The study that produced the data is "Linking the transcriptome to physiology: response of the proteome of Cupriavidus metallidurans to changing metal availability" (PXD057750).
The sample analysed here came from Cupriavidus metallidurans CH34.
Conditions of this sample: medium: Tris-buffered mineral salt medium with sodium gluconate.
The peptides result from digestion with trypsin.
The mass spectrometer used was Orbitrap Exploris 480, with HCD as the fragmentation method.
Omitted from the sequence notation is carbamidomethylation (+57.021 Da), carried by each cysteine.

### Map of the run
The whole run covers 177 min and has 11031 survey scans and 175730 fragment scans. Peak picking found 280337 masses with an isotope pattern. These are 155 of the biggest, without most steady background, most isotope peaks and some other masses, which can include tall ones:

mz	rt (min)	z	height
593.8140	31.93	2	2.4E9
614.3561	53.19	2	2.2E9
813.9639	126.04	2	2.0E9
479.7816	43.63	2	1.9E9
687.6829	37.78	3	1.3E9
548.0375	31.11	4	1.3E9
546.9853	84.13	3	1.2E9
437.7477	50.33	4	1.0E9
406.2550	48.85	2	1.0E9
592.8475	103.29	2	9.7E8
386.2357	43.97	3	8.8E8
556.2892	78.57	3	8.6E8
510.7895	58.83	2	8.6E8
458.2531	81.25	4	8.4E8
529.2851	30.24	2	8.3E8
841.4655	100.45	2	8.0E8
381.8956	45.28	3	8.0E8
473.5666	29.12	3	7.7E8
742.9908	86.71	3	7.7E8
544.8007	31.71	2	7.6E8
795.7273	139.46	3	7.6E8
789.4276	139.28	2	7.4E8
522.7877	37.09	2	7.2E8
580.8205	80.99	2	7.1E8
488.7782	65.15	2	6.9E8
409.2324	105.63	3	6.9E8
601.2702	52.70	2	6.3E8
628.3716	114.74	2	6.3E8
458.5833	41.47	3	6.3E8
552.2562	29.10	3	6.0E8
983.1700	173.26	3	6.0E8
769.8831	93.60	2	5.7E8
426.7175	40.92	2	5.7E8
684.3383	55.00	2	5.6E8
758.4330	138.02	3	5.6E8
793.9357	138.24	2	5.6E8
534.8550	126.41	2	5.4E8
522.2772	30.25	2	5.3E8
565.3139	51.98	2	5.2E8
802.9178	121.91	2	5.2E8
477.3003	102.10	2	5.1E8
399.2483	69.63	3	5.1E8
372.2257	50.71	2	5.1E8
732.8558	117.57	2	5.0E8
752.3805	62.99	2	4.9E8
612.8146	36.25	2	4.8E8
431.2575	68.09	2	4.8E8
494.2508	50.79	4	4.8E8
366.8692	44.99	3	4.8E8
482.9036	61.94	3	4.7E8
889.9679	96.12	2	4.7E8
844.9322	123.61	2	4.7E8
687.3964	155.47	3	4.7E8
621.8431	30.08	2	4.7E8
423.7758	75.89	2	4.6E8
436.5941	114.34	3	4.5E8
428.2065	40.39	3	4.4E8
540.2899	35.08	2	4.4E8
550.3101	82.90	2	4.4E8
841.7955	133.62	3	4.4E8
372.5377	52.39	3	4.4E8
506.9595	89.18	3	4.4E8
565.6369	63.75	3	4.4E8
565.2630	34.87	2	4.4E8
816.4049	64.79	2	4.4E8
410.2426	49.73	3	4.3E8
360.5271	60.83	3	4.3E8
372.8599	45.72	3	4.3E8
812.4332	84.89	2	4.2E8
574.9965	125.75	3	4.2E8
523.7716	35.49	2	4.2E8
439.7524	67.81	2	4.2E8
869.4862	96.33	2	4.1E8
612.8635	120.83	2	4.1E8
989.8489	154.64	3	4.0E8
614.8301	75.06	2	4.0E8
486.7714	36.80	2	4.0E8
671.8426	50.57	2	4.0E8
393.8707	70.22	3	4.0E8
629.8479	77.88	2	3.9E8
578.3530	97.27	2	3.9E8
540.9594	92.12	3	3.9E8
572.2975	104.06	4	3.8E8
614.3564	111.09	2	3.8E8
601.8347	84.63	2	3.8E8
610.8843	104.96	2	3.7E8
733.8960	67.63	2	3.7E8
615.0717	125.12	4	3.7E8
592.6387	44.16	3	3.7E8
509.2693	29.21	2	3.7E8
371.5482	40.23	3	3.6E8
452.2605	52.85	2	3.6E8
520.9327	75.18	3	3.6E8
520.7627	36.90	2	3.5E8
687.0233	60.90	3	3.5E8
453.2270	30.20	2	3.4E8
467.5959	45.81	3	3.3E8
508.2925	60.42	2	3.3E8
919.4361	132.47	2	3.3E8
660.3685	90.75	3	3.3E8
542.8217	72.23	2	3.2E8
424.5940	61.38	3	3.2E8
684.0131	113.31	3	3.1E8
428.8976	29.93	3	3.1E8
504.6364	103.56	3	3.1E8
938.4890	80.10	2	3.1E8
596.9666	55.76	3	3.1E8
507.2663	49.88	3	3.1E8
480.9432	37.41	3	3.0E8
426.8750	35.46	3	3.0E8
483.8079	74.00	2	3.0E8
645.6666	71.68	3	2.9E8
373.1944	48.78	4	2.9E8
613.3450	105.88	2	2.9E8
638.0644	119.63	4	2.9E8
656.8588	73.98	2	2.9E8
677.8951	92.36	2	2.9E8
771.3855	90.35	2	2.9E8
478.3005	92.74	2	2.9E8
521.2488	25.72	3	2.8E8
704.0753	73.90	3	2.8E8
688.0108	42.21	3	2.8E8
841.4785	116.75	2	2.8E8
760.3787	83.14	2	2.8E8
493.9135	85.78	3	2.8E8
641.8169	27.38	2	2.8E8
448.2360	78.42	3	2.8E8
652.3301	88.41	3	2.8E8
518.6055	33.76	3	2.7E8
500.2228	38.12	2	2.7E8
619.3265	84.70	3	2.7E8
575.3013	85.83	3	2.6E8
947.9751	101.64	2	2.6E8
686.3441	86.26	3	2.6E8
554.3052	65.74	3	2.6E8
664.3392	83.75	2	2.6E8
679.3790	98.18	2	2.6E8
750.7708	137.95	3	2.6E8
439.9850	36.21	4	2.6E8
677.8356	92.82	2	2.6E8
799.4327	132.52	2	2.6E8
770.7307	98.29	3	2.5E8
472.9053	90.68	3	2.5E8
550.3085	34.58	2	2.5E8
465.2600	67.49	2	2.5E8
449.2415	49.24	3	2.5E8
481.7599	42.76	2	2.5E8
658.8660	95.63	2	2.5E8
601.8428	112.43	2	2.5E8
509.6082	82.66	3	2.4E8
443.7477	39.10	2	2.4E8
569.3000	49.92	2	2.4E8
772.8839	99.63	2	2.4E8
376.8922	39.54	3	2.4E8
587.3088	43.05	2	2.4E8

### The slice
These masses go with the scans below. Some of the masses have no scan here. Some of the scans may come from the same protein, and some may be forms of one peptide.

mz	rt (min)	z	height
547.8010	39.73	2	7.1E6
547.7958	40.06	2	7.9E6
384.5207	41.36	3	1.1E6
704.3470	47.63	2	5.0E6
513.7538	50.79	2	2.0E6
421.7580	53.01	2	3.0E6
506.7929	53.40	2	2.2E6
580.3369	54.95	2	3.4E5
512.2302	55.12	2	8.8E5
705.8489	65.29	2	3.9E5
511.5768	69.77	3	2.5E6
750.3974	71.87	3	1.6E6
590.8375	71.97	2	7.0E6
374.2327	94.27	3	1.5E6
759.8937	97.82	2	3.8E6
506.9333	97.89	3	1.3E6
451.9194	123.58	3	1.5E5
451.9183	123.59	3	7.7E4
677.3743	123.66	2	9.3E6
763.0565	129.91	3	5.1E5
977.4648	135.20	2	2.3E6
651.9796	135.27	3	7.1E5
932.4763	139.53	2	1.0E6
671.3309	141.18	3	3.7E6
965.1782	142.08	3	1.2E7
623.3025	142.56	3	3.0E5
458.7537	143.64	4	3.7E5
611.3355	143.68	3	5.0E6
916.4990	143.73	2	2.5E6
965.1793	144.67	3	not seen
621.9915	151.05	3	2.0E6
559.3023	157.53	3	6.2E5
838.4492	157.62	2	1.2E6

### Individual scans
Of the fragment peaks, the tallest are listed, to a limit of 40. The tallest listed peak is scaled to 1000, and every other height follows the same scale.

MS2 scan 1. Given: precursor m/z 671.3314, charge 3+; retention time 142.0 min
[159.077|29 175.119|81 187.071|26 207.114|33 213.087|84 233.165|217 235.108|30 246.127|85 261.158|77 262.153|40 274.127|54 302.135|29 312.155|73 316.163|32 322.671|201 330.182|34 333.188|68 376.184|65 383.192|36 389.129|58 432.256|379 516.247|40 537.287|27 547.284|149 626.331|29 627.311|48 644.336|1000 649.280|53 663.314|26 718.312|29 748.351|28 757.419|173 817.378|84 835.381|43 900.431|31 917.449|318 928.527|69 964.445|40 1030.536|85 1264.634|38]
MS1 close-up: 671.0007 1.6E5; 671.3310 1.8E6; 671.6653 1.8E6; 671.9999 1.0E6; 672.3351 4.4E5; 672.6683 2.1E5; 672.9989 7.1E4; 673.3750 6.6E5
Proposed sequence: FLNASDVSFLCLPDVASR via the M+1 peak
Match confidence: 90%
Interpreted peaks: y1 +R at 175.119 | y2 +S at 262.153 | y3 +A at 333.188 | y4 +V at 432.256 | y5 +D at 547.284 | y6 +P at 644.336 | y6^2+ at 322.671 | y7 +L at 757.419 | y8 +C at 917.449 | y9 +L at 1030.536 | y11 +SF at 1264.634 | b2 +FL at 261.158 | y3-NH3 at 316.163 | y6-H2O at 626.331 | y6-NH3 at 627.311 | y8-NH3 at 900.431 | b5-NH3 at 516.247 | b8-NH3 at 817.378 | b9-NH3 at 964.445 | a2 at 233.165 | internal-AS at 159.077 | internal-SF-CO at 207.114 | internal-PD at 213.087 | internal-SF at 235.108 | internal-SDV at 302.135 | internal-PDV at 312.155 | internal-PDVA at 383.192

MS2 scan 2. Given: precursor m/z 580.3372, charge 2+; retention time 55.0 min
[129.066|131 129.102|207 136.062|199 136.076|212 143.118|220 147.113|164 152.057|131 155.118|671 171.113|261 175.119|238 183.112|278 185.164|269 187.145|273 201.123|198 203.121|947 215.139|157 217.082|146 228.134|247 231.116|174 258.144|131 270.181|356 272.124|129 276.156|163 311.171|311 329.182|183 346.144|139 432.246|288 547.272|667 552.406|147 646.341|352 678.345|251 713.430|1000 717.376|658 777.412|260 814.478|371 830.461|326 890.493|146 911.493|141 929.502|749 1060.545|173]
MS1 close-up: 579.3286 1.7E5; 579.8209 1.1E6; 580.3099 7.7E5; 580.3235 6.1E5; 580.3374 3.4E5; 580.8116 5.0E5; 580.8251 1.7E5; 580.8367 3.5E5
Proposed sequence: GLVIVTGATGSGK
Match confidence: 90%
Interpreted peaks: y1 +K at 147.113 | y8 at 678.345 | y9 +V at 777.412 | y10 +I at 890.493 | b2 +GL at 171.113 | b3 +V at 270.181 | y1-H2O at 129.102 | a2 at 143.118

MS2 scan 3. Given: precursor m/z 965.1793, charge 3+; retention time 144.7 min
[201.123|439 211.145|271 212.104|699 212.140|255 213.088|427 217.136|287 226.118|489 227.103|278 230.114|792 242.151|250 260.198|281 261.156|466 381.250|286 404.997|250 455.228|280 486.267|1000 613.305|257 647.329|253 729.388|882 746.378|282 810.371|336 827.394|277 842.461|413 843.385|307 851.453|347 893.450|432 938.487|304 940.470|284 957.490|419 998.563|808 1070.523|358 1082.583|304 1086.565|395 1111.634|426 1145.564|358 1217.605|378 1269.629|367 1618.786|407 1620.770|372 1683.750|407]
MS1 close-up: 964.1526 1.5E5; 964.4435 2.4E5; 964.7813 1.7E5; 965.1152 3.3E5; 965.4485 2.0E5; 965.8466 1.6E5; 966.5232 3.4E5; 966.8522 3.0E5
Proposed sequence: SIPHVVAFADGQAVDQFIGVLPESQLR
Match confidence: 60%
Interpreted peaks: y6 at 729.388 | y7 +L at 842.461 | y9 +GV at 998.563 | y10 +I at 1111.634 | b2 +SI at 201.123 | b13^2+ at 647.329 | y4-NH3 at 486.267 | y20-H2O^2+ at 1086.565 | b16-NH3 at 1618.786

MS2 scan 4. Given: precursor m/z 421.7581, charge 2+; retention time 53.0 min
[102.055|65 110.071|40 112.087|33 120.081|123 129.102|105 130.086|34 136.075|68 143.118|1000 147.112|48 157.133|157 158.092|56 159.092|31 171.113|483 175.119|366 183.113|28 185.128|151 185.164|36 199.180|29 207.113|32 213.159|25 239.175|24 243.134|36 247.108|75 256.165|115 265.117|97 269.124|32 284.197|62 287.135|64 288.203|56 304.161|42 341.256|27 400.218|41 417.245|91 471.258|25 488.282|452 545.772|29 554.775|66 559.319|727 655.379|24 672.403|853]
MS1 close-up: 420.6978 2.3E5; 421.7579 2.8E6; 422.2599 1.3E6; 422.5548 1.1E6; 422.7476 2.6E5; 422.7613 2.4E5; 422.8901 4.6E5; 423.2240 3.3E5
Proposed sequence: AVLAALER
Match confidence: 99%
Interpreted peaks: y1 +R at 175.119 | y2 +E at 304.161 | y3 +L at 417.245 | y4 +A at 488.282 | y5 +A at 559.319 | y6 +L at 672.403 | b2 +AV at 171.113 | b3 +L at 284.197 | y1-NH3 at 158.092 | y2-NH3 at 287.135 | y3-NH3 at 400.218 | y4-NH3 at 471.258 | y6-NH3 at 655.379 | a2 at 143.118 | internal-LA-CO at 157.133 | internal-LA at 185.128 | internal-VL-CO at 185.164 | internal-VL at 213.159 | internal-LE at 243.134 | internal-LAA at 256.165 | imm E at 102.055 | imm R-NH3 at 112.087

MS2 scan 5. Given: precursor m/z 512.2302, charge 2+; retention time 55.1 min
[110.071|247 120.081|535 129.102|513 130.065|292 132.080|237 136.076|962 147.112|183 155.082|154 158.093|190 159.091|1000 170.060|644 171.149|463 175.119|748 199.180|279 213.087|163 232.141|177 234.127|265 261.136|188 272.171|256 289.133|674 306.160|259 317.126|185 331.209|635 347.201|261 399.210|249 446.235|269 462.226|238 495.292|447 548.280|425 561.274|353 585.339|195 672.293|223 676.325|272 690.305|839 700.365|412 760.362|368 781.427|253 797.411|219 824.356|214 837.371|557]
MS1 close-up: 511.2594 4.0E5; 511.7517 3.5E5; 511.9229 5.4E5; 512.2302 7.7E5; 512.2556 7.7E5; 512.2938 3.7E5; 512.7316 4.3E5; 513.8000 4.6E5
Proposed sequence: WFEDDVGR
Match confidence: 99%
Interpreted peaks: y1 +R at 175.119 | y2 +G at 232.141 | y3 +V at 331.209 | y4 +D at 446.235 | y6 +ED at 690.305 | y7 +F at 837.371 | y1-NH3 at 158.093 | y6-H2O at 672.293 | a2 at 306.160 | imm F at 120.081 | imm W at 159.091

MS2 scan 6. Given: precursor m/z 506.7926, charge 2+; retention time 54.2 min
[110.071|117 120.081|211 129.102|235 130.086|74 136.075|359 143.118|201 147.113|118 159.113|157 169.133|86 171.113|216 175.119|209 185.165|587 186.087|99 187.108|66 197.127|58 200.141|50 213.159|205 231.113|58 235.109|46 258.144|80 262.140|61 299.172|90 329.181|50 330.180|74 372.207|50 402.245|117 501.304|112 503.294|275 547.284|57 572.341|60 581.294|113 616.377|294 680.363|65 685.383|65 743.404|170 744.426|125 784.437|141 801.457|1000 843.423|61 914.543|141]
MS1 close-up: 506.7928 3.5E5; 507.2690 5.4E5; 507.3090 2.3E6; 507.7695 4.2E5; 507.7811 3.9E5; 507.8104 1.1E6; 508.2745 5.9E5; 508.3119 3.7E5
Proposed sequence: AVVPVDSIGR
Match confidence: 90%
Interpreted peaks: y1 +R at 175.119 | y5 at 547.284 | y7 +PV at 743.404 | y7^2+ at 372.207 | b2 +AV at 171.113 | a2 at 143.118
Further peaks fit a co-eluting peptide: VLGQLTGAVR (2+, m/z 507.31): b2 at 213.159 | y4 at 402.245 | y5 at 503.294 | y6 at 616.377 | y8 at 801.457 | y9 at 914.543

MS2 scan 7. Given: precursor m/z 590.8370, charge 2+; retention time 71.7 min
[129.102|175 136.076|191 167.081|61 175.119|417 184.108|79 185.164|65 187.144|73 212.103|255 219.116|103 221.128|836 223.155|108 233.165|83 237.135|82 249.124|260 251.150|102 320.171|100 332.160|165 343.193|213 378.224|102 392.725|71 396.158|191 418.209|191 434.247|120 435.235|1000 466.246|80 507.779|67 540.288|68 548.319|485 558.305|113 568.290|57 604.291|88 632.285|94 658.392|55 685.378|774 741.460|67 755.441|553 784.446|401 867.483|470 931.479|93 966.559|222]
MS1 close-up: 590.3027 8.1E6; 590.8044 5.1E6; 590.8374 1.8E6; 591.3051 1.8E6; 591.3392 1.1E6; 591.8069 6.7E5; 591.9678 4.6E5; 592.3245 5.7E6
Proposed sequence: LTPNPGELALR
Match confidence: 90%
Interpreted peaks: y1 +R at 175.119 | y6 at 658.392 | y7 +P at 755.441 | y7^2+ at 378.224 | a2 at 187.144

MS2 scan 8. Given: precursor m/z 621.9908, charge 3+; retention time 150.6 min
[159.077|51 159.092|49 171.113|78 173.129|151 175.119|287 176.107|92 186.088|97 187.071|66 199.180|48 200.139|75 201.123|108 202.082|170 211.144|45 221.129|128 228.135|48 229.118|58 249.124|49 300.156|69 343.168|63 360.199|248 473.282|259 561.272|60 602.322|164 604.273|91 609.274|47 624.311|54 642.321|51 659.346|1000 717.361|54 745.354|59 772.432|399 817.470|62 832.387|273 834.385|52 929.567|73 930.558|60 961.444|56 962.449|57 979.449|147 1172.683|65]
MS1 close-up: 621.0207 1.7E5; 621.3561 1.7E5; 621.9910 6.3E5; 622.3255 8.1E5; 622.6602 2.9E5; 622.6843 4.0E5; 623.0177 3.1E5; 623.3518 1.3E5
Proposed sequence: SPSFGQLDFLLGEIGQR
Match confidence: 99%
Interpreted peaks: y1 +R at 175.119 | y3 +GQ at 360.199 | y4 +I at 473.282 | y5 +E at 602.322 | y6 +G at 659.346 | y7 +L at 772.432 | b6 at 604.273 | b7 +L at 717.361 | b8 +D at 832.387 | b9 +F at 979.449 | y3-NH3 at 343.168 | y6-NH3 at 642.321 | b9-H2O at 961.444 | internal-GE-CO at 159.077 | internal-LG at 171.113 | internal-GQ at 186.088 | internal-GE at 187.071 | internal-LD-CO at 201.123 | internal-LD at 229.118 | internal-LGE at 300.156 | b9-H2O 13C at 962.449

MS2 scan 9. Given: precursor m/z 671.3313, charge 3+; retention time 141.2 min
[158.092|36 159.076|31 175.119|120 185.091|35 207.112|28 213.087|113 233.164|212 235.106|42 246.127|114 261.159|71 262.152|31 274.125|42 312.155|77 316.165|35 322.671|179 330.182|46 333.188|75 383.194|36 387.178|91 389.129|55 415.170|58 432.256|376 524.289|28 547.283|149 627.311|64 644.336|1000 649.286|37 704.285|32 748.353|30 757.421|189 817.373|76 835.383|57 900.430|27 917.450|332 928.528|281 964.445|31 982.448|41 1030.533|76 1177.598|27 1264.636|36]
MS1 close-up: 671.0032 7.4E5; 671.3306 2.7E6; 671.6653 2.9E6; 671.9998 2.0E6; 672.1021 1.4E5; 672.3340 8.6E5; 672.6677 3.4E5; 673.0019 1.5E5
Proposed sequence: FLNASDVSFLCLPDVASR via the M+1 peak
Match confidence: 90%
Interpreted peaks: y1 +R at 175.119 | y2 +S at 262.152 | y3 +A at 333.188 | y4 +V at 432.256 | y5 +D at 547.283 | y6 +P at 644.336 | y6^2+ at 322.671 | y7 +L at 757.421 | y8 +C at 917.450 | y9 +L at 1030.533 | y10 +F at 1177.598 | y11 +S at 1264.636 | b2 +FL at 261.159 | y1-NH3 at 158.092 | y6-NH3 at 627.311 | y8-NH3 at 900.430 | b8-NH3 at 817.373 | b9-NH3 at 964.445 | a2 at 233.164 | internal-AS at 159.076 | internal-PD-CO at 185.091 | internal-SF-CO at 207.112 | internal-PD at 213.087 | internal-SF at 235.106 | internal-PDV at 312.155 | internal-PDVA at 383.194

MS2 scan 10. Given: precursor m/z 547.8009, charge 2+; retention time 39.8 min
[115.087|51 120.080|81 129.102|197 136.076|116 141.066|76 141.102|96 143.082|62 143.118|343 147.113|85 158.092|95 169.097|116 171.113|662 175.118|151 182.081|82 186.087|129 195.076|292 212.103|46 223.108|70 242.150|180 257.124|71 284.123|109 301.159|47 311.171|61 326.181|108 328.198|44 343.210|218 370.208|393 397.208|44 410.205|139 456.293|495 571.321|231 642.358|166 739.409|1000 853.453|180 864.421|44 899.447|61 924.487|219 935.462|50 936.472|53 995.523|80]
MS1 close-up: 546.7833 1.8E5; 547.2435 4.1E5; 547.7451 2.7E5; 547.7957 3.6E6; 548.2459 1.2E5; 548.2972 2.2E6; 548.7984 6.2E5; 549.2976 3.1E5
Proposed sequence: VAANPADLPAR
Match confidence: 99%
Interpreted peaks: y1 +R at 175.118 | y3 +PA at 343.210 | y4 +L at 456.293 | y5 +D at 571.321 | y6 +A at 642.358 | y7 +P at 739.409 | y7^2+ at 370.208 | y8 +N at 853.453 | y9 +A at 924.487 | y10 +A at 995.523 | b2 +VA at 171.113 | b3 +A at 242.150 | y1-NH3 at 158.092 | y3-NH3 at 326.181 | a2 at 143.118 | internal-AA-CO at 115.087 | internal-PA-CO at 141.102 | internal-AA at 143.082 | internal-PA at 169.097 | internal-AN at 186.087 | internal-NP at 212.103 | internal-AAN at 257.124 | internal-PAD at 284.123 | internal-PADL at 397.208

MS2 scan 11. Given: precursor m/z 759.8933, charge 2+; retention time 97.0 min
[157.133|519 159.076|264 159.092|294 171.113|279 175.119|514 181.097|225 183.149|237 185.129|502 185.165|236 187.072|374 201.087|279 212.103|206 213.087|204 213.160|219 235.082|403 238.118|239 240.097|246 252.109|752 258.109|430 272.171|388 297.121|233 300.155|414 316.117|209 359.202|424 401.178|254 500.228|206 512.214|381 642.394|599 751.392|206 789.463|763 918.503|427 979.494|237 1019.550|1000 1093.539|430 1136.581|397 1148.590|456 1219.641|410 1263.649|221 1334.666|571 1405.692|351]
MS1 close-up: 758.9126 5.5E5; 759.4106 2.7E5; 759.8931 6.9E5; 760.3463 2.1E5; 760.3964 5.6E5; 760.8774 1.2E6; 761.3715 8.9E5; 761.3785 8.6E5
Proposed sequence: IADAETEFGLLSPR
Match confidence: 99%
Interpreted peaks: y1 +R at 175.119 | y2 +P at 272.171 | y3 +S at 359.202 | y6 +GLL at 642.394 | y7 +F at 789.463 | y8 +E at 918.503 | y9 +T at 1019.550 | y10 +E at 1148.590 | y11 +A at 1219.641 | y12 +D at 1334.666 | y13 +A at 1405.692 | b2 +IA at 185.129 | b3 +D at 300.155 | b5 +AE at 500.228 | a2 at 157.133 | prec-NH3^2+ at 751.392 | internal-AD-CO at 159.076 | internal-GL at 171.113 | internal-AD at 187.072 | internal-AE at 201.087 | internal-ADA at 258.109

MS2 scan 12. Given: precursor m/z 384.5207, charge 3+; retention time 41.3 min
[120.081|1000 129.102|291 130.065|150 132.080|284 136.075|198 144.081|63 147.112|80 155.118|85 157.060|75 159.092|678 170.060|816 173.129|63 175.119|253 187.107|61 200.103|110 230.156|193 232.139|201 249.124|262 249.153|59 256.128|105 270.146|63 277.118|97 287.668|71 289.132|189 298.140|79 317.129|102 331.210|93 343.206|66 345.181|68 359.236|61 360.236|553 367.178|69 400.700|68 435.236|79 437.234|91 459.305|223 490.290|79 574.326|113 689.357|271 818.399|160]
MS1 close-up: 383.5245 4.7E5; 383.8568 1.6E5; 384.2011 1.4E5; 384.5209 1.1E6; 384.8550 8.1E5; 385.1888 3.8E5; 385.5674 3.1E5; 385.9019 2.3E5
Against scan 5, this peptide measures about 128.09 Da heavier. Moved by the same mass: that scan's y2 to 360.236 (y3 here), y3 to 459.305 (y4 here), y4 to 574.326 (y5 here), y6 to 818.399 (y7 here).
Proposed sequence: WFEDDVGRK
Match confidence: 99%
Interpreted peaks: y1 +K at 147.112 | y3 +GR at 360.236 | y4 +V at 459.305 | y4^2+ at 230.156 | y5 +D at 574.326 | y5^2+ at 287.668 | y6 +D at 689.357 | y6^2+ at 345.181 | y7 +E at 818.399 | y1-H2O at 129.102 | y3-NH3 at 343.206 | y7-H2O^2+ at 400.700 | internal-FE-CO at 249.124 | internal-FE at 277.118 | imm F at 120.081 | imm W at 159.092

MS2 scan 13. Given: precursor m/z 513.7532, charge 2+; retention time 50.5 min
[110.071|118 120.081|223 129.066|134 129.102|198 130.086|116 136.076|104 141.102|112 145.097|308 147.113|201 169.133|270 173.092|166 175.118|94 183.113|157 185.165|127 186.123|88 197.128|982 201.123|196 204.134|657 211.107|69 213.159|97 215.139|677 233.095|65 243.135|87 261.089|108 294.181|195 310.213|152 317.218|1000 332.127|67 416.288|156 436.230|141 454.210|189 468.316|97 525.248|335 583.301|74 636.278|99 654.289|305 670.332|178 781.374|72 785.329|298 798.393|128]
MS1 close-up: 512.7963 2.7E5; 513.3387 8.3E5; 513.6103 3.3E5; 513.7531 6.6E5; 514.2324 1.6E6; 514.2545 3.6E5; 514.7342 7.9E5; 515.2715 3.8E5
Proposed sequence: EVQSFGGFR
Match confidence: 90%
Interpreted peaks: y1 +R at 175.118 | y4 +GGF at 436.230 | y5 +F at 583.301 | y6 +S at 670.332 | y7 +Q at 798.393 | y7-NH3 at 781.374 | b2-H2O at 211.107 | a2 at 201.123 | imm F at 120.081
Further peaks fit a co-eluting peptide: EIMEACFK (2+, m/z 514.23): y1 at 147.113 | b2 at 243.135 | y2 at 294.181 | y3 at 454.210 | y4 at 525.248 | y5 at 654.289 | y6 at 785.329

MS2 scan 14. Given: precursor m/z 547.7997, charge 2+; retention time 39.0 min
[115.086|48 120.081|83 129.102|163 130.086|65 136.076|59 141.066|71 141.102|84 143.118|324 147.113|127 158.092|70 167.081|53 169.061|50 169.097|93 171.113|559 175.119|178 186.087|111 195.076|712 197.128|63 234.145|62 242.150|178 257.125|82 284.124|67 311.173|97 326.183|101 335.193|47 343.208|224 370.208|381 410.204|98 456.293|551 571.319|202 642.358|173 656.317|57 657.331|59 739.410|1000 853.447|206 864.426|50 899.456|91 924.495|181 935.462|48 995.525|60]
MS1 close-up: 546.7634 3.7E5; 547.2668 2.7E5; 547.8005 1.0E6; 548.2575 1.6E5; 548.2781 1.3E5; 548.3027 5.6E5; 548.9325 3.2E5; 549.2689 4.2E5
Same precursor as scan 10. Recurring here: that scan's y4, y5, y6, y7, y7^2+, y8, y9 and y10.
Proposed sequence: VAANPADLPAR
Match confidence: 99%
Interpreted peaks: y1 +R at 175.119 | y3 +PA at 343.208 | y4 +L at 456.293 | y5 +D at 571.319 | y6 +A at 642.358 | y7 +P at 739.410 | y7^2+ at 370.208 | y8 +N at 853.447 | y9 +A at 924.495 | y10 +A at 995.525 | b2 +VA at 171.113 | b3 +A at 242.150 | y1-NH3 at 158.092 | y3-NH3 at 326.183 | a2 at 143.118 | internal-PA-CO at 141.102 | internal-PA at 169.097 | internal-AN at 186.087 | internal-AAN at 257.125 | internal-PAD at 284.124

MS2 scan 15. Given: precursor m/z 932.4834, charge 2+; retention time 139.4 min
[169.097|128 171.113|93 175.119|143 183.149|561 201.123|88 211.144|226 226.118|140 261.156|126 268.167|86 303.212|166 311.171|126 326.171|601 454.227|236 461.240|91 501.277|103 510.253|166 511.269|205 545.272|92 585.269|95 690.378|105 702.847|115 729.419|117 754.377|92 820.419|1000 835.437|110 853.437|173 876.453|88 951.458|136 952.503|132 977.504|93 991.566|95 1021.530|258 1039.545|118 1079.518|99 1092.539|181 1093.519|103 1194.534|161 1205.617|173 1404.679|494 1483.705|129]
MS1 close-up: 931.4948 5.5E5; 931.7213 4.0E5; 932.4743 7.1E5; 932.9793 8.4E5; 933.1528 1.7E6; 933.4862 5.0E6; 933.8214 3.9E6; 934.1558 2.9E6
Proposed sequence: SPSFGQLDFLLGEIGQR
Match confidence: 60%
Interpreted peaks: y1 +R at 175.119 | b10 at 1092.539 | b11 +L at 1205.617
Further peaks fit a co-eluting peptide: LAGPAADGTVVSLAGLPLDQMPGGVAYEK (3+, m/z 933.15): y4 at 510.253 | b9 at 754.377 | y8 at 820.419 | b10 at 853.437 | y9 at 951.458 | b12 at 1039.545 | y10 at 1079.518 | y13 at 1404.679

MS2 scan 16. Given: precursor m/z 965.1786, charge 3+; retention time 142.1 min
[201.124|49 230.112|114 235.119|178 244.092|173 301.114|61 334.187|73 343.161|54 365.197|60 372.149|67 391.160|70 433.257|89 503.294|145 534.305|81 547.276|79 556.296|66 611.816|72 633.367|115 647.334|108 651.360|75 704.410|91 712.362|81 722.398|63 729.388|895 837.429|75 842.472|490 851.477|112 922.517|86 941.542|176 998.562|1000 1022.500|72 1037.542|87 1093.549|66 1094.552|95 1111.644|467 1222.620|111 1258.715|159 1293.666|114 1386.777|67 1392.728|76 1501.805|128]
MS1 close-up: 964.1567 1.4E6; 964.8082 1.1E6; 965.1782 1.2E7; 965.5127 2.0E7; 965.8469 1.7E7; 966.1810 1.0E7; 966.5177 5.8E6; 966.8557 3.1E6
Proposed sequence: SIPHVVAFADGQAVDQFIGVLPESQLR
Match confidence: 99%
Interpreted peaks: y4 at 503.294 | y6 +PE at 729.388 | y6^2+ at 365.197 | y7 +L at 842.472 | y8 +V at 941.542 | y9 +G at 998.562 | y10 +I at 1111.644 | y11 +F at 1258.715 | y12 +Q at 1386.777 | y13 +D at 1501.805 | b2 +SI at 201.124 | b5 +PHV at 534.305 | b6 +V at 633.367 | b7 +A at 704.410 | b8 +F at 851.477 | b9 +A at 922.517 | b10 +D at 1037.542 | b11 +G at 1094.552 | b12 +Q at 1222.620 | b12^2+ at 611.816 | b13 +A at 1293.666 | b13^2+ at 647.334 | b14 +V at 1392.728 | y6-NH3 at 712.362 | internal-PH at 235.119 | internal-DQ at 244.092 | internal-DGQ at 301.114 | internal-PHV at 334.187 | internal-VDQ at 343.161 | internal-ADGQ at 372.149 | internal-DQF at 391.160 | internal-PHVV at 433.257 | internal-PHVVAF at 651.360

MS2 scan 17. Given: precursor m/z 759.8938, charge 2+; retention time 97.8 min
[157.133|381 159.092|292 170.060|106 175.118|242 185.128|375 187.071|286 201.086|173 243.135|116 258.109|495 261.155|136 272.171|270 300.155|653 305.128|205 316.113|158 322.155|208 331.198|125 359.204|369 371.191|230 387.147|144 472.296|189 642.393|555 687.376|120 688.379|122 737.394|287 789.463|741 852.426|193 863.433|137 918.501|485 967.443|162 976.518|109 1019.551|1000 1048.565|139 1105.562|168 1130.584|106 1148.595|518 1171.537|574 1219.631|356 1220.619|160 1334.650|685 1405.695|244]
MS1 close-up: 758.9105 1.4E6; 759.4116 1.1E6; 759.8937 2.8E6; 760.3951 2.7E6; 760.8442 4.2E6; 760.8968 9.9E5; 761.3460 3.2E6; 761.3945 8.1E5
The same precursor as scan 11. Recurring here: scan 11's y6, y7, y8, y9, y10, y11, y12 and y13.
Proposed sequence: IADAETEFGLLSPR
Match confidence: 99%
Interpreted peaks: y1 +R at 175.118 | y2 +P at 272.171 | y3 +S at 359.204 | y6 +GLL at 642.393 | y7 +F at 789.463 | y8 +E at 918.501 | y9 +T at 1019.551 | y10 +E at 1148.595 | y11 +A at 1219.631 | y12 +D at 1334.650 | y13 +A at 1405.695 | b2 +IA at 185.128 | b3 +D at 300.155 | b4 +A at 371.191 | y10-H2O at 1130.584 | a2 at 157.133 | internal-AD at 187.071 | internal-AE at 201.086 | internal-ADA at 258.109 | internal-DAE at 316.113 | internal-ADAE at 387.147
Further peaks fit a co-eluting peptide: WYGFDDGLYTGAR (2+, m/z 760.84): y7 at 737.394 | y8 at 852.426 | y9 at 967.443 | y11 at 1171.537

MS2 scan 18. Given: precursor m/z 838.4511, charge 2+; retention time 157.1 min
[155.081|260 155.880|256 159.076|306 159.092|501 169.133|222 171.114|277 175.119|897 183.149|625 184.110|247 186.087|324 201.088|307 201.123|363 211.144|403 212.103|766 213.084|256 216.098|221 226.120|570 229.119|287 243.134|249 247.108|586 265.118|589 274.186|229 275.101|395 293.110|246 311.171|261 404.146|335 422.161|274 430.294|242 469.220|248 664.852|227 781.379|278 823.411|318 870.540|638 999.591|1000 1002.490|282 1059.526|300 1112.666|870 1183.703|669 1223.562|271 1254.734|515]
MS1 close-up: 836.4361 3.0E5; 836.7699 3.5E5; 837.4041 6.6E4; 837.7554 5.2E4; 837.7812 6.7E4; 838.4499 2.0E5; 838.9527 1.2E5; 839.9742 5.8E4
Proposed sequence: EYEAALEQLLEIVR
Match confidence: 99%
Interpreted peaks: y1 +R at 175.119 | y2 +V at 274.186 | y7 at 870.540 | y8 +E at 999.591 | y9 +L at 1112.666 | y10 +A at 1183.703 | y11 +A at 1254.734 | b2 +EY at 293.110 | b3 +E at 422.161 | b2-H2O at 275.101 | b3-H2O at 404.146 | a2 at 265.118 | internal-EA at 201.088 | internal-LE at 243.134

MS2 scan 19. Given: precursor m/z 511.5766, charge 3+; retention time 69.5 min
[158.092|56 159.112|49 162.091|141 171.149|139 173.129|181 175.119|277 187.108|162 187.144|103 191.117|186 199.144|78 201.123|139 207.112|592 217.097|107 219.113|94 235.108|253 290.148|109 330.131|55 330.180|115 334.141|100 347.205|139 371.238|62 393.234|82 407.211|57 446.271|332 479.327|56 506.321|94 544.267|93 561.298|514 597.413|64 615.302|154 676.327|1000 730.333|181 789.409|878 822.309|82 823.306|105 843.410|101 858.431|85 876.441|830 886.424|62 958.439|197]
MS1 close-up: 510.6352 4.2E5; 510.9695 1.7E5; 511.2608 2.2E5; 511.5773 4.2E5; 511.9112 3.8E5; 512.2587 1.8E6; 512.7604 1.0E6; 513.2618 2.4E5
Proposed sequence: AAFADVDLDAHTMR
Match confidence: 99%
Interpreted peaks: y1 +R at 175.119 | y3 +TM at 407.211 | y4 +H at 544.267 | y5 +A at 615.302 | y6 +D at 730.333 | y7 +L at 843.410 | y8 +D at 958.439 | b3 +AAF at 290.148 | y1-NH3 at 158.092

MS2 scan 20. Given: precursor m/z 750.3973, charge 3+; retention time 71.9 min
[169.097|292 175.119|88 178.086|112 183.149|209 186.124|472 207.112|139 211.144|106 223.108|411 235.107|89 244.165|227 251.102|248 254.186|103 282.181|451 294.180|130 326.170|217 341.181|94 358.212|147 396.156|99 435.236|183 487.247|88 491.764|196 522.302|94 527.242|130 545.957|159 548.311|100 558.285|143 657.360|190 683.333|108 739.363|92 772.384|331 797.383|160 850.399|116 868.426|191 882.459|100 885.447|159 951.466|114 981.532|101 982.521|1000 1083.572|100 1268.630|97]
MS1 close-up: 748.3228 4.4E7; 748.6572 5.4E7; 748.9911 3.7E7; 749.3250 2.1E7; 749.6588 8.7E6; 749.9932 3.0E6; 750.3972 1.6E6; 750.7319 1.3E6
Proposed sequence: no peptide assigned

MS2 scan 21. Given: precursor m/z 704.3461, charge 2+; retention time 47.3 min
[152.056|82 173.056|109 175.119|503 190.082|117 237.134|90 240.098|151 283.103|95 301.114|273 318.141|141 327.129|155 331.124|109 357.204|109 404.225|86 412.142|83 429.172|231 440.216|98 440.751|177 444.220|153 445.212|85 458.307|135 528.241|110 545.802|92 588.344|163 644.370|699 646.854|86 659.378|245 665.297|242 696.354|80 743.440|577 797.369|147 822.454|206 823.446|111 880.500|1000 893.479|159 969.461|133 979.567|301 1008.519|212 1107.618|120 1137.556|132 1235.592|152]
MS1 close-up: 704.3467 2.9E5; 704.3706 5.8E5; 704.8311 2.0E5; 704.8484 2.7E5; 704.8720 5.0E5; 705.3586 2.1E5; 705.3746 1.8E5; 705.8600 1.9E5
Proposed sequence: AAQEDAYAALQTR
Match confidence: 99%
Interpreted peaks: y1 +R at 175.119 | y3 +QT at 404.225 | y5 +AL at 588.344 | y6 +A at 659.378 | y7 +Y at 822.454 | y8 +A at 893.479 | y9 +D at 1008.519 | y10 +E at 1137.556

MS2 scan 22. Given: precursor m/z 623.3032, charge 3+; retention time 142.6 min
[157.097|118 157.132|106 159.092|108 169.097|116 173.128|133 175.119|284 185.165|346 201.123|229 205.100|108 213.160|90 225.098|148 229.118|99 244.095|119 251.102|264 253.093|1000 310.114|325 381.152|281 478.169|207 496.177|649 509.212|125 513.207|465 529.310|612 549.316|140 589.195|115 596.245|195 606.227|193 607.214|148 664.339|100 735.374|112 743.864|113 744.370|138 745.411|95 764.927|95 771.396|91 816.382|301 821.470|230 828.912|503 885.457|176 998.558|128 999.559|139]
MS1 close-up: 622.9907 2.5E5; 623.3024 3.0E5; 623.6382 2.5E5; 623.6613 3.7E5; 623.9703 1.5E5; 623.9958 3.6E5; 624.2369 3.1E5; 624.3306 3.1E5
Proposed sequence: TMLSVFELMGDDPAVSR
Match confidence: 60%
Interpreted peaks: y1 +R at 175.119 | y5 at 529.310 | y8 +GDD at 816.382 | a2 at 205.100

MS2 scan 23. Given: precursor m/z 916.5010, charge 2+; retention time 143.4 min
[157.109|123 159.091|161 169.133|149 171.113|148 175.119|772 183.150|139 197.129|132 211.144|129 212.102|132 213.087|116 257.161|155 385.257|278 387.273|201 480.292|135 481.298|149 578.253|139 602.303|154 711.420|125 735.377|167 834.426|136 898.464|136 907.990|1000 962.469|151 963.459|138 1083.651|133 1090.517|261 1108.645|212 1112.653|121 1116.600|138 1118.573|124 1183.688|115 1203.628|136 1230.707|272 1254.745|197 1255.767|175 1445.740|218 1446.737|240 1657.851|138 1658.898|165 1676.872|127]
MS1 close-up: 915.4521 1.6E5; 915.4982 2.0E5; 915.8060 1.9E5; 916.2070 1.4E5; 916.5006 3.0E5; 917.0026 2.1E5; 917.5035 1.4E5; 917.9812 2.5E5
Compared with scan 18, this peptide measures about 156.10 Da heavier. Shared peaks include scan 18's y1, y9, y10 and y11. Moved by the same mass: that scan's b3 to 578.253 (b4 here).
Proposed sequence: REYEAALEQLLEIVR
Match confidence: 99%
Interpreted peaks: y1 +R at 175.119 | y3 +IV at 387.273 | y9 at 1112.653 | y10 +A at 1183.688 | y11 +A at 1254.745 | b4 at 578.253 | b8 at 962.469 | b9 +Q at 1090.517 | b10^2+ +L at 602.303 | b12 +LE at 1445.740 | b14 +IV at 1657.851 | y1-H2O at 157.109 | y2-NH3 at 257.161 | prec-NH3^2+ at 907.990 | b12 13C at 1446.737

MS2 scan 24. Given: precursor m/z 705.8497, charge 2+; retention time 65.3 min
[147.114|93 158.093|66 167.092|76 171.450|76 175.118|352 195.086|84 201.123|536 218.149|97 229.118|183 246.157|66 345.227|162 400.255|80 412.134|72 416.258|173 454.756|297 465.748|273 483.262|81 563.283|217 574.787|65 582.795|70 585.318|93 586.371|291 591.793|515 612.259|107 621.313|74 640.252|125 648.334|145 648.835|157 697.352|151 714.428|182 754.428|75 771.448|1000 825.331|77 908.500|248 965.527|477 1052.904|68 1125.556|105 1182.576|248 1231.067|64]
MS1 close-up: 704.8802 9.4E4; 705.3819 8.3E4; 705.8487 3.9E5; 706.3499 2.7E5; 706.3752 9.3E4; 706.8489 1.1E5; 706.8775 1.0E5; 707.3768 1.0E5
Proposed sequence: DIGCGHGQGLAGLR
Match confidence: 99%
Interpreted peaks: y1 +R at 175.118 | y3 +GL at 345.227 | y4 +A at 416.258 | y6 +GL at 586.371 | y7 +Q at 714.428 | y8 +G at 771.448 | y9 +H at 908.500 | y9^2+ at 454.756 | y10 +G at 965.527 | y10^2+ at 483.262 | y11 +C at 1125.556 | y11^2+ at 563.283 | y12 +G at 1182.576 | y12^2+ at 591.793 | y13^2+ +I at 648.334 | b2 +DI at 229.118 | b6 at 640.252 | b8 +GQ at 825.331 | y1-NH3 at 158.093 | y8-NH3 at 754.428 | a2 at 201.123 | a6 at 612.259 | internal-GH-CO at 167.092 | internal-GH at 195.086 | y13^2+ 13C at 648.835

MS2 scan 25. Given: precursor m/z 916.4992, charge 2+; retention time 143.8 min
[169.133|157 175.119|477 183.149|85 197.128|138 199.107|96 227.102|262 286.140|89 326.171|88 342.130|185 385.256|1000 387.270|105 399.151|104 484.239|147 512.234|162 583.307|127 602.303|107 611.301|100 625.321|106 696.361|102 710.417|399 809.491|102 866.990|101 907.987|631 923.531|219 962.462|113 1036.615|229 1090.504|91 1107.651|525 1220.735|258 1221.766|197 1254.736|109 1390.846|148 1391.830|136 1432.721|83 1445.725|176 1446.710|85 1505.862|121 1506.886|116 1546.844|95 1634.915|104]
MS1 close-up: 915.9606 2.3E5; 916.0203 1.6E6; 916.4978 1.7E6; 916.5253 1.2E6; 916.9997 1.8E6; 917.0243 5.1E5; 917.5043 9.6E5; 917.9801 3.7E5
The same precursor as scan 23 and at about the same time. Shared peaks include scan 23's b8, b9, b10^2+, b12, y1, y3 and y11.
Proposed sequence: REYEAALEQLLEIVR
Match confidence: 99%
Interpreted peaks: y1 +R at 175.119 | y3 +IV at 387.270 | y11 at 1254.736 | y13 +YE at 1546.844 | b8 at 962.462 | b9 +Q at 1090.504 | b10^2+ +L at 602.303 | b12 +LE at 1445.725 | prec-NH3^2+ at 907.987

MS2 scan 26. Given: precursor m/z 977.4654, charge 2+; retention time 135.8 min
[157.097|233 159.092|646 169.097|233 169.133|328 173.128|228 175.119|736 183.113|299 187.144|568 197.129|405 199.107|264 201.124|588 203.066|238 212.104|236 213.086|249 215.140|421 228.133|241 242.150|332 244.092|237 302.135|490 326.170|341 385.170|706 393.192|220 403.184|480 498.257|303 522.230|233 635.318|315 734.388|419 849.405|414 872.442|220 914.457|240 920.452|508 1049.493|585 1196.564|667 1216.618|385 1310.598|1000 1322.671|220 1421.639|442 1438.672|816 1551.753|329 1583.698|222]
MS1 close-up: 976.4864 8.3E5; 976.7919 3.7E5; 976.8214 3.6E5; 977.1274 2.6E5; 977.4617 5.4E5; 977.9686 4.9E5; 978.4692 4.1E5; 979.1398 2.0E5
Proposed sequence: SDVTLQNFEADVIEMSR
Match confidence: 99%
Interpreted peaks: y1 +R at 175.119 | y3 +MS at 393.192 | y4 +E at 522.230 | y5 +I at 635.318 | y6 +V at 734.388 | y7 +D at 849.405 | y8 +A at 920.452 | y9 +E at 1049.493 | y10 +F at 1196.564 | y11 +N at 1310.598 | y12 +Q at 1438.672 | y13 +L at 1551.753 | b2 +SD at 203.066 | b3 +V at 302.135 | b4 +T at 403.184 | y12-NH3 at 1421.639 | b4-H2O at 385.170 | b5-H2O at 498.257 | internal-VT-CO at 173.128 | internal-VT-H2O at 183.113 | internal-TL-CO at 187.144 | internal-TL-H2O at 197.129 | internal-VT at 201.124 | internal-TL at 215.140 | internal-LQ at 242.150

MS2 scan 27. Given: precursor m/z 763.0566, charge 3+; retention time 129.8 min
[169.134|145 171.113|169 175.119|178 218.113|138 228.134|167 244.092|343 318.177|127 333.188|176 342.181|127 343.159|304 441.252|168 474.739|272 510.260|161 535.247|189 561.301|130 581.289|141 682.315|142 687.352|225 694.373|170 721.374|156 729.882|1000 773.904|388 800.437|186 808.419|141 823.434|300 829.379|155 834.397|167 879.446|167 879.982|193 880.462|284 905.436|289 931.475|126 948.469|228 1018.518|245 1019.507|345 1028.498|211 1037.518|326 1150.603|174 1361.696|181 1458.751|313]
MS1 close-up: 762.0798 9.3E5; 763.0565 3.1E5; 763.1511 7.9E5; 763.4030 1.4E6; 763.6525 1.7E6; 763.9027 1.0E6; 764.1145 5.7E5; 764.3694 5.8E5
Proposed sequence: FPDAQIAGLDISGAMLQQAGQR
Match confidence: 90%
Interpreted peaks: y1 +R at 175.119 | y6 at 687.352 | y7 +L at 800.437 | y8 +M at 931.475 | y16^2+ at 808.419 | b10 at 1028.498

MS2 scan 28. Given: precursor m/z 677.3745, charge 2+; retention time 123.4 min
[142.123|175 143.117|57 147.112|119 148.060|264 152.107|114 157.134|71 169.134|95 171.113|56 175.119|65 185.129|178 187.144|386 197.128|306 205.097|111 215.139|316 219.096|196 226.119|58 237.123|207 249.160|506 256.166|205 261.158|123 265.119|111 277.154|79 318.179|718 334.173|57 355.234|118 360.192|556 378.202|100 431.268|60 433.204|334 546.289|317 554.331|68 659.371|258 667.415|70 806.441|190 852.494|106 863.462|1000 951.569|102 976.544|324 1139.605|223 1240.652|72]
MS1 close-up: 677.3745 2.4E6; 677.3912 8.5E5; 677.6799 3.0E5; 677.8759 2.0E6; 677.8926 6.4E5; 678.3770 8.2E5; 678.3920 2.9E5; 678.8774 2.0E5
Proposed sequence: LTYIGFLLDGNK
Match confidence: 99%
Interpreted peaks: y1 +K at 147.112 | y2 +N at 261.158 | y3 +G at 318.179 | y4 +D at 433.204 | y5 +L at 546.289 | y6 +L at 659.371 | y7 +F at 806.441 | y8 +G at 863.462 | y9 +I at 976.544 | y10 +Y at 1139.605 | y11 +T at 1240.652 | b2 +LT at 215.139 | b3 +Y at 378.202 | b2-H2O at 197.128 | b3-H2O at 360.192 | a2 at 187.144 | internal-IG-CO at 143.117 | internal-IG at 171.113 | internal-GF at 205.097 | internal-TY-CO at 237.123 | internal-YI-CO at 249.160 | internal-TY at 265.119 | internal-YI at 277.154 | internal-YIG at 334.173 | internal-IGFL at 431.268
Further peaks fit a co-eluting peptide: IAAVIGAAANVIAAE (2+, m/z 677.39): y1 at 148.060 | b2 at 185.129 | y2 at 219.096 | b3 at 256.166 | b4 at 355.234 | b8 at 667.415 | b10 at 852.494

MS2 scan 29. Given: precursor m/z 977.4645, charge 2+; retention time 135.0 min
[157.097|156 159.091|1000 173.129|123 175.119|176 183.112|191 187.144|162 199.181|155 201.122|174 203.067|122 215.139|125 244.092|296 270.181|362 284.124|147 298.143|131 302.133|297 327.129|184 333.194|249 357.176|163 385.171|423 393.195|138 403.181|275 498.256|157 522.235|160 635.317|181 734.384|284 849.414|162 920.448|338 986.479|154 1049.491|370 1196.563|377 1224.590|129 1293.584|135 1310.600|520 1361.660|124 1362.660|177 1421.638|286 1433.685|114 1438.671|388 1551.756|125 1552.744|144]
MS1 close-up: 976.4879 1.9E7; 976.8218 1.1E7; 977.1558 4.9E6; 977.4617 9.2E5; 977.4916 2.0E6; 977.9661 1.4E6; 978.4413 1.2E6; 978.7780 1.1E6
The same precursor as scan 26. Shared peaks include scan 26's y6, y7, y8, y9, y10, y11, y12 and y13.
Proposed sequence: SDVTLQNFEADVIEMSR
Match confidence: 99%
Interpreted peaks: y1 +R at 175.119 | y3 +MS at 393.195 | y4 +E at 522.235 | y5 +I at 635.317 | y6 +V at 734.384 | y7 +D at 849.414 | y8 +A at 920.448 | y9 +E at 1049.491 | y10 +F at 1196.563 | y11 +N at 1310.600 | y12 +Q at 1438.671 | y13 +L at 1551.756 | b2 +SD at 203.067 | b3 +V at 302.133 | b4 +T at 403.181 | y11-NH3 at 1293.584 | y12-NH3 at 1421.638 | b3-H2O at 284.124 | b4-H2O at 385.171 | b5-H2O at 498.256 | internal-VT-CO at 173.129 | internal-VT-H2O at 183.112 | internal-TL-CO at 187.144 | internal-VT at 201.122 | internal-TL at 215.139

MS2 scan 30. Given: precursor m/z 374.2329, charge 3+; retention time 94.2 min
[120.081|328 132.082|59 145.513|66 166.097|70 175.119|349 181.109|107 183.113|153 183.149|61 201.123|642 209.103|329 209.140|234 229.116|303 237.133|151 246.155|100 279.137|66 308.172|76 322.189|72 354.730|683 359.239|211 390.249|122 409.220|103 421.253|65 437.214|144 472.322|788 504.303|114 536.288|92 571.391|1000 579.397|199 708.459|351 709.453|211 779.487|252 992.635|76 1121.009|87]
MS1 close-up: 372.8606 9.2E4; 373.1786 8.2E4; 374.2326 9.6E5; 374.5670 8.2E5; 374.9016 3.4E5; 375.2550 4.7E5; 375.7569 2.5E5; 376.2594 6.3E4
Proposed sequence: LDLAHVLIAR
Match confidence: 99%
Interpreted peaks: y1 +R at 175.119 | y2 +A at 246.155 | y3 +I at 359.239 | y4 +L at 472.322 | y5 +V at 571.391 | y6 +H at 708.459 | y6^2+ at 354.730 | y7 +A at 779.487 | y7^2+ at 390.249 | y9^2+ +DL at 504.303 | b2 +LD at 229.116 | a2 at 201.123 | internal-AH-CO at 181.109 | internal-AH at 209.103 | internal-HV-CO at 209.140 | internal-HV at 237.133 | internal-AHV at 308.172 | internal-LAH at 322.189 | internal-LAHV at 421.253 | internal-DLAH at 437.214

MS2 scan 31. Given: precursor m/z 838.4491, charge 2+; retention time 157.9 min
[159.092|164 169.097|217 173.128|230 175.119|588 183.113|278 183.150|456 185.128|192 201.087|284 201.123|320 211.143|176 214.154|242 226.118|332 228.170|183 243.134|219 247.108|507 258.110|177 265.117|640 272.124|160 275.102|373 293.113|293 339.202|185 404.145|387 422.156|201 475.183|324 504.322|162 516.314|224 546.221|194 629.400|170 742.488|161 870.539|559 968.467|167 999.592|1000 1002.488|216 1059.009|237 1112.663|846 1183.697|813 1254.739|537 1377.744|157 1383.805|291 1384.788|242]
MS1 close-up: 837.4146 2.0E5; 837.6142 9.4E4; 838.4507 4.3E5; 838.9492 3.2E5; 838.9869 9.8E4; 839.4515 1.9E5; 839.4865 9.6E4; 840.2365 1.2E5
The same precursor as scan 18. Shared peaks include that scan's b2, b3, y1, y7, y8, y9, y10 and y11.
Proposed sequence: EYEAALEQLLEIVR
Match confidence: 99%
Interpreted peaks: y1 +R at 175.119 | y4 +EIV at 516.314 | y5 +L at 629.400 | y6 +L at 742.488 | y7 +Q at 870.539 | y8 +E at 999.592 | y9 +L at 1112.663 | y10 +A at 1183.697 | y11 +A at 1254.739 | b2 +EY at 293.113 | b3 +E at 422.156 | b2-H2O at 275.102 | b3-H2O at 404.145 | b4-H2O at 475.183 | b5-H2O at 546.221 | a2 at 265.117 | internal-AL at 185.128 | internal-EA at 201.087 | internal-LE at 243.134 | internal-EQ at 258.110 | internal-EAA at 272.124

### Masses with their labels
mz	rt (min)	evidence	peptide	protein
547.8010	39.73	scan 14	VAANPADLPAR	Thioredoxin (Q1LK13)
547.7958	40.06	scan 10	VAANPADLPAR	Thioredoxin (Q1LK13)
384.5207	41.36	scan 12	WFEDDVGRK	Thioredoxin (Q1LK13)
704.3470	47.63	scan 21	AAQEDAYAALQTR	Thioredoxin (Q1LK13)
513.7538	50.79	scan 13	EVQSFGGFR	bioC
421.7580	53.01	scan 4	AVLAALER	bioC
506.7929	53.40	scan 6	AVVPVDSIGR	bioC
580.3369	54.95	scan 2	GLVIVTGATGSGK	pilU
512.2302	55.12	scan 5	WFEDDVGR	Thioredoxin (Q1LK13)
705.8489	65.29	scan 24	DIGCGHGQGLAGLR	bioC
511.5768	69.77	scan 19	AAFADVDLDAHTMR	bioC
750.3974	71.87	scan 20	not assigned	-
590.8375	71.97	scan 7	LTPNPGELALR	Thioredoxin (Q1LK13)
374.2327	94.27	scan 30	LDLAHVLIAR	Thioredoxin (Q1LK13)
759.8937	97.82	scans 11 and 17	IADAETEFGLLSPR	Thioredoxin (Q1LK13)
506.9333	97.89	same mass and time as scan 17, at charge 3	IADAETEFGLLSPR	Thioredoxin (Q1LK13)
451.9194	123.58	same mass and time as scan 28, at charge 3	LTYIGFLLDGNK	Thioredoxin (Q1LK13)
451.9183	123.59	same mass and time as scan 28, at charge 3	LTYIGFLLDGNK	Thioredoxin (Q1LK13)
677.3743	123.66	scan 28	LTYIGFLLDGNK	Thioredoxin (Q1LK13)
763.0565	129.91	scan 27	FPDAQIAGLDISGAMLQQAGQR	bioC
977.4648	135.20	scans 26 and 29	SDVTLQNFEADVIEMSR	Thioredoxin (Q1LK13)
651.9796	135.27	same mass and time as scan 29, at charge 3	SDVTLQNFEADVIEMSR	Thioredoxin (Q1LK13)
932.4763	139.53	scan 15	SPSFGQLDFLLGEIGQR (uncertain)	bioC, if the peptide is right
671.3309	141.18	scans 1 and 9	FLNASDVSFLCLPDVASR via the M+1 peak	argC1
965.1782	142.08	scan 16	SIPHVVAFADGQAVDQFIGVLPESQLR	Thioredoxin (Q1LK13)
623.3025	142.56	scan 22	TMLSVFELMGDDPAVSR (uncertain)	Thioredoxin (Q1LK13), if the peptide is right
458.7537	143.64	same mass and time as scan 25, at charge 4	REYEAALEQLLEIVR	Thioredoxin (Q1LK13)
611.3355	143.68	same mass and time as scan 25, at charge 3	REYEAALEQLLEIVR	Thioredoxin (Q1LK13)
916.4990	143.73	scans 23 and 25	REYEAALEQLLEIVR	Thioredoxin (Q1LK13)
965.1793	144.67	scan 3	SIPHVVAFADGQAVDQFIGVLPESQLR (uncertain)	Thioredoxin (Q1LK13), if the peptide is right
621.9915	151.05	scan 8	SPSFGQLDFLLGEIGQR	bioC
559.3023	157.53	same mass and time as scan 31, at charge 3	EYEAALEQLLEIVR	Thioredoxin (Q1LK13)
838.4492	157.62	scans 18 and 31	EYEAALEQLLEIVR	Thioredoxin (Q1LK13)

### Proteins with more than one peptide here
- Scans 4, 6, 8, 13, 19, 24 and 27: 7 peptides of Malonyl-[acyl-carrier protein] O-methyltransferase (bioC, Q1LRT1). These scans cover residues 15-31, 48-61, 64-85, 168-181, 220-228, 243-250 and 286-295 of its 300 residues. Scan 15 may belong here too.
- Scans 5, 7, 10, 11, 12, 14, 16, 17, 18, 21, 23, 25, 26, 28, 29, 30 and 31: 12 peptides of Thioredoxin (Rmet_2636, Q1LK13). These scans cover residues 2-18, 73-99, 105-115, 148-186, 206-241 and 245-253 of its 280 residues. Scans 3 and 22 may belong here too.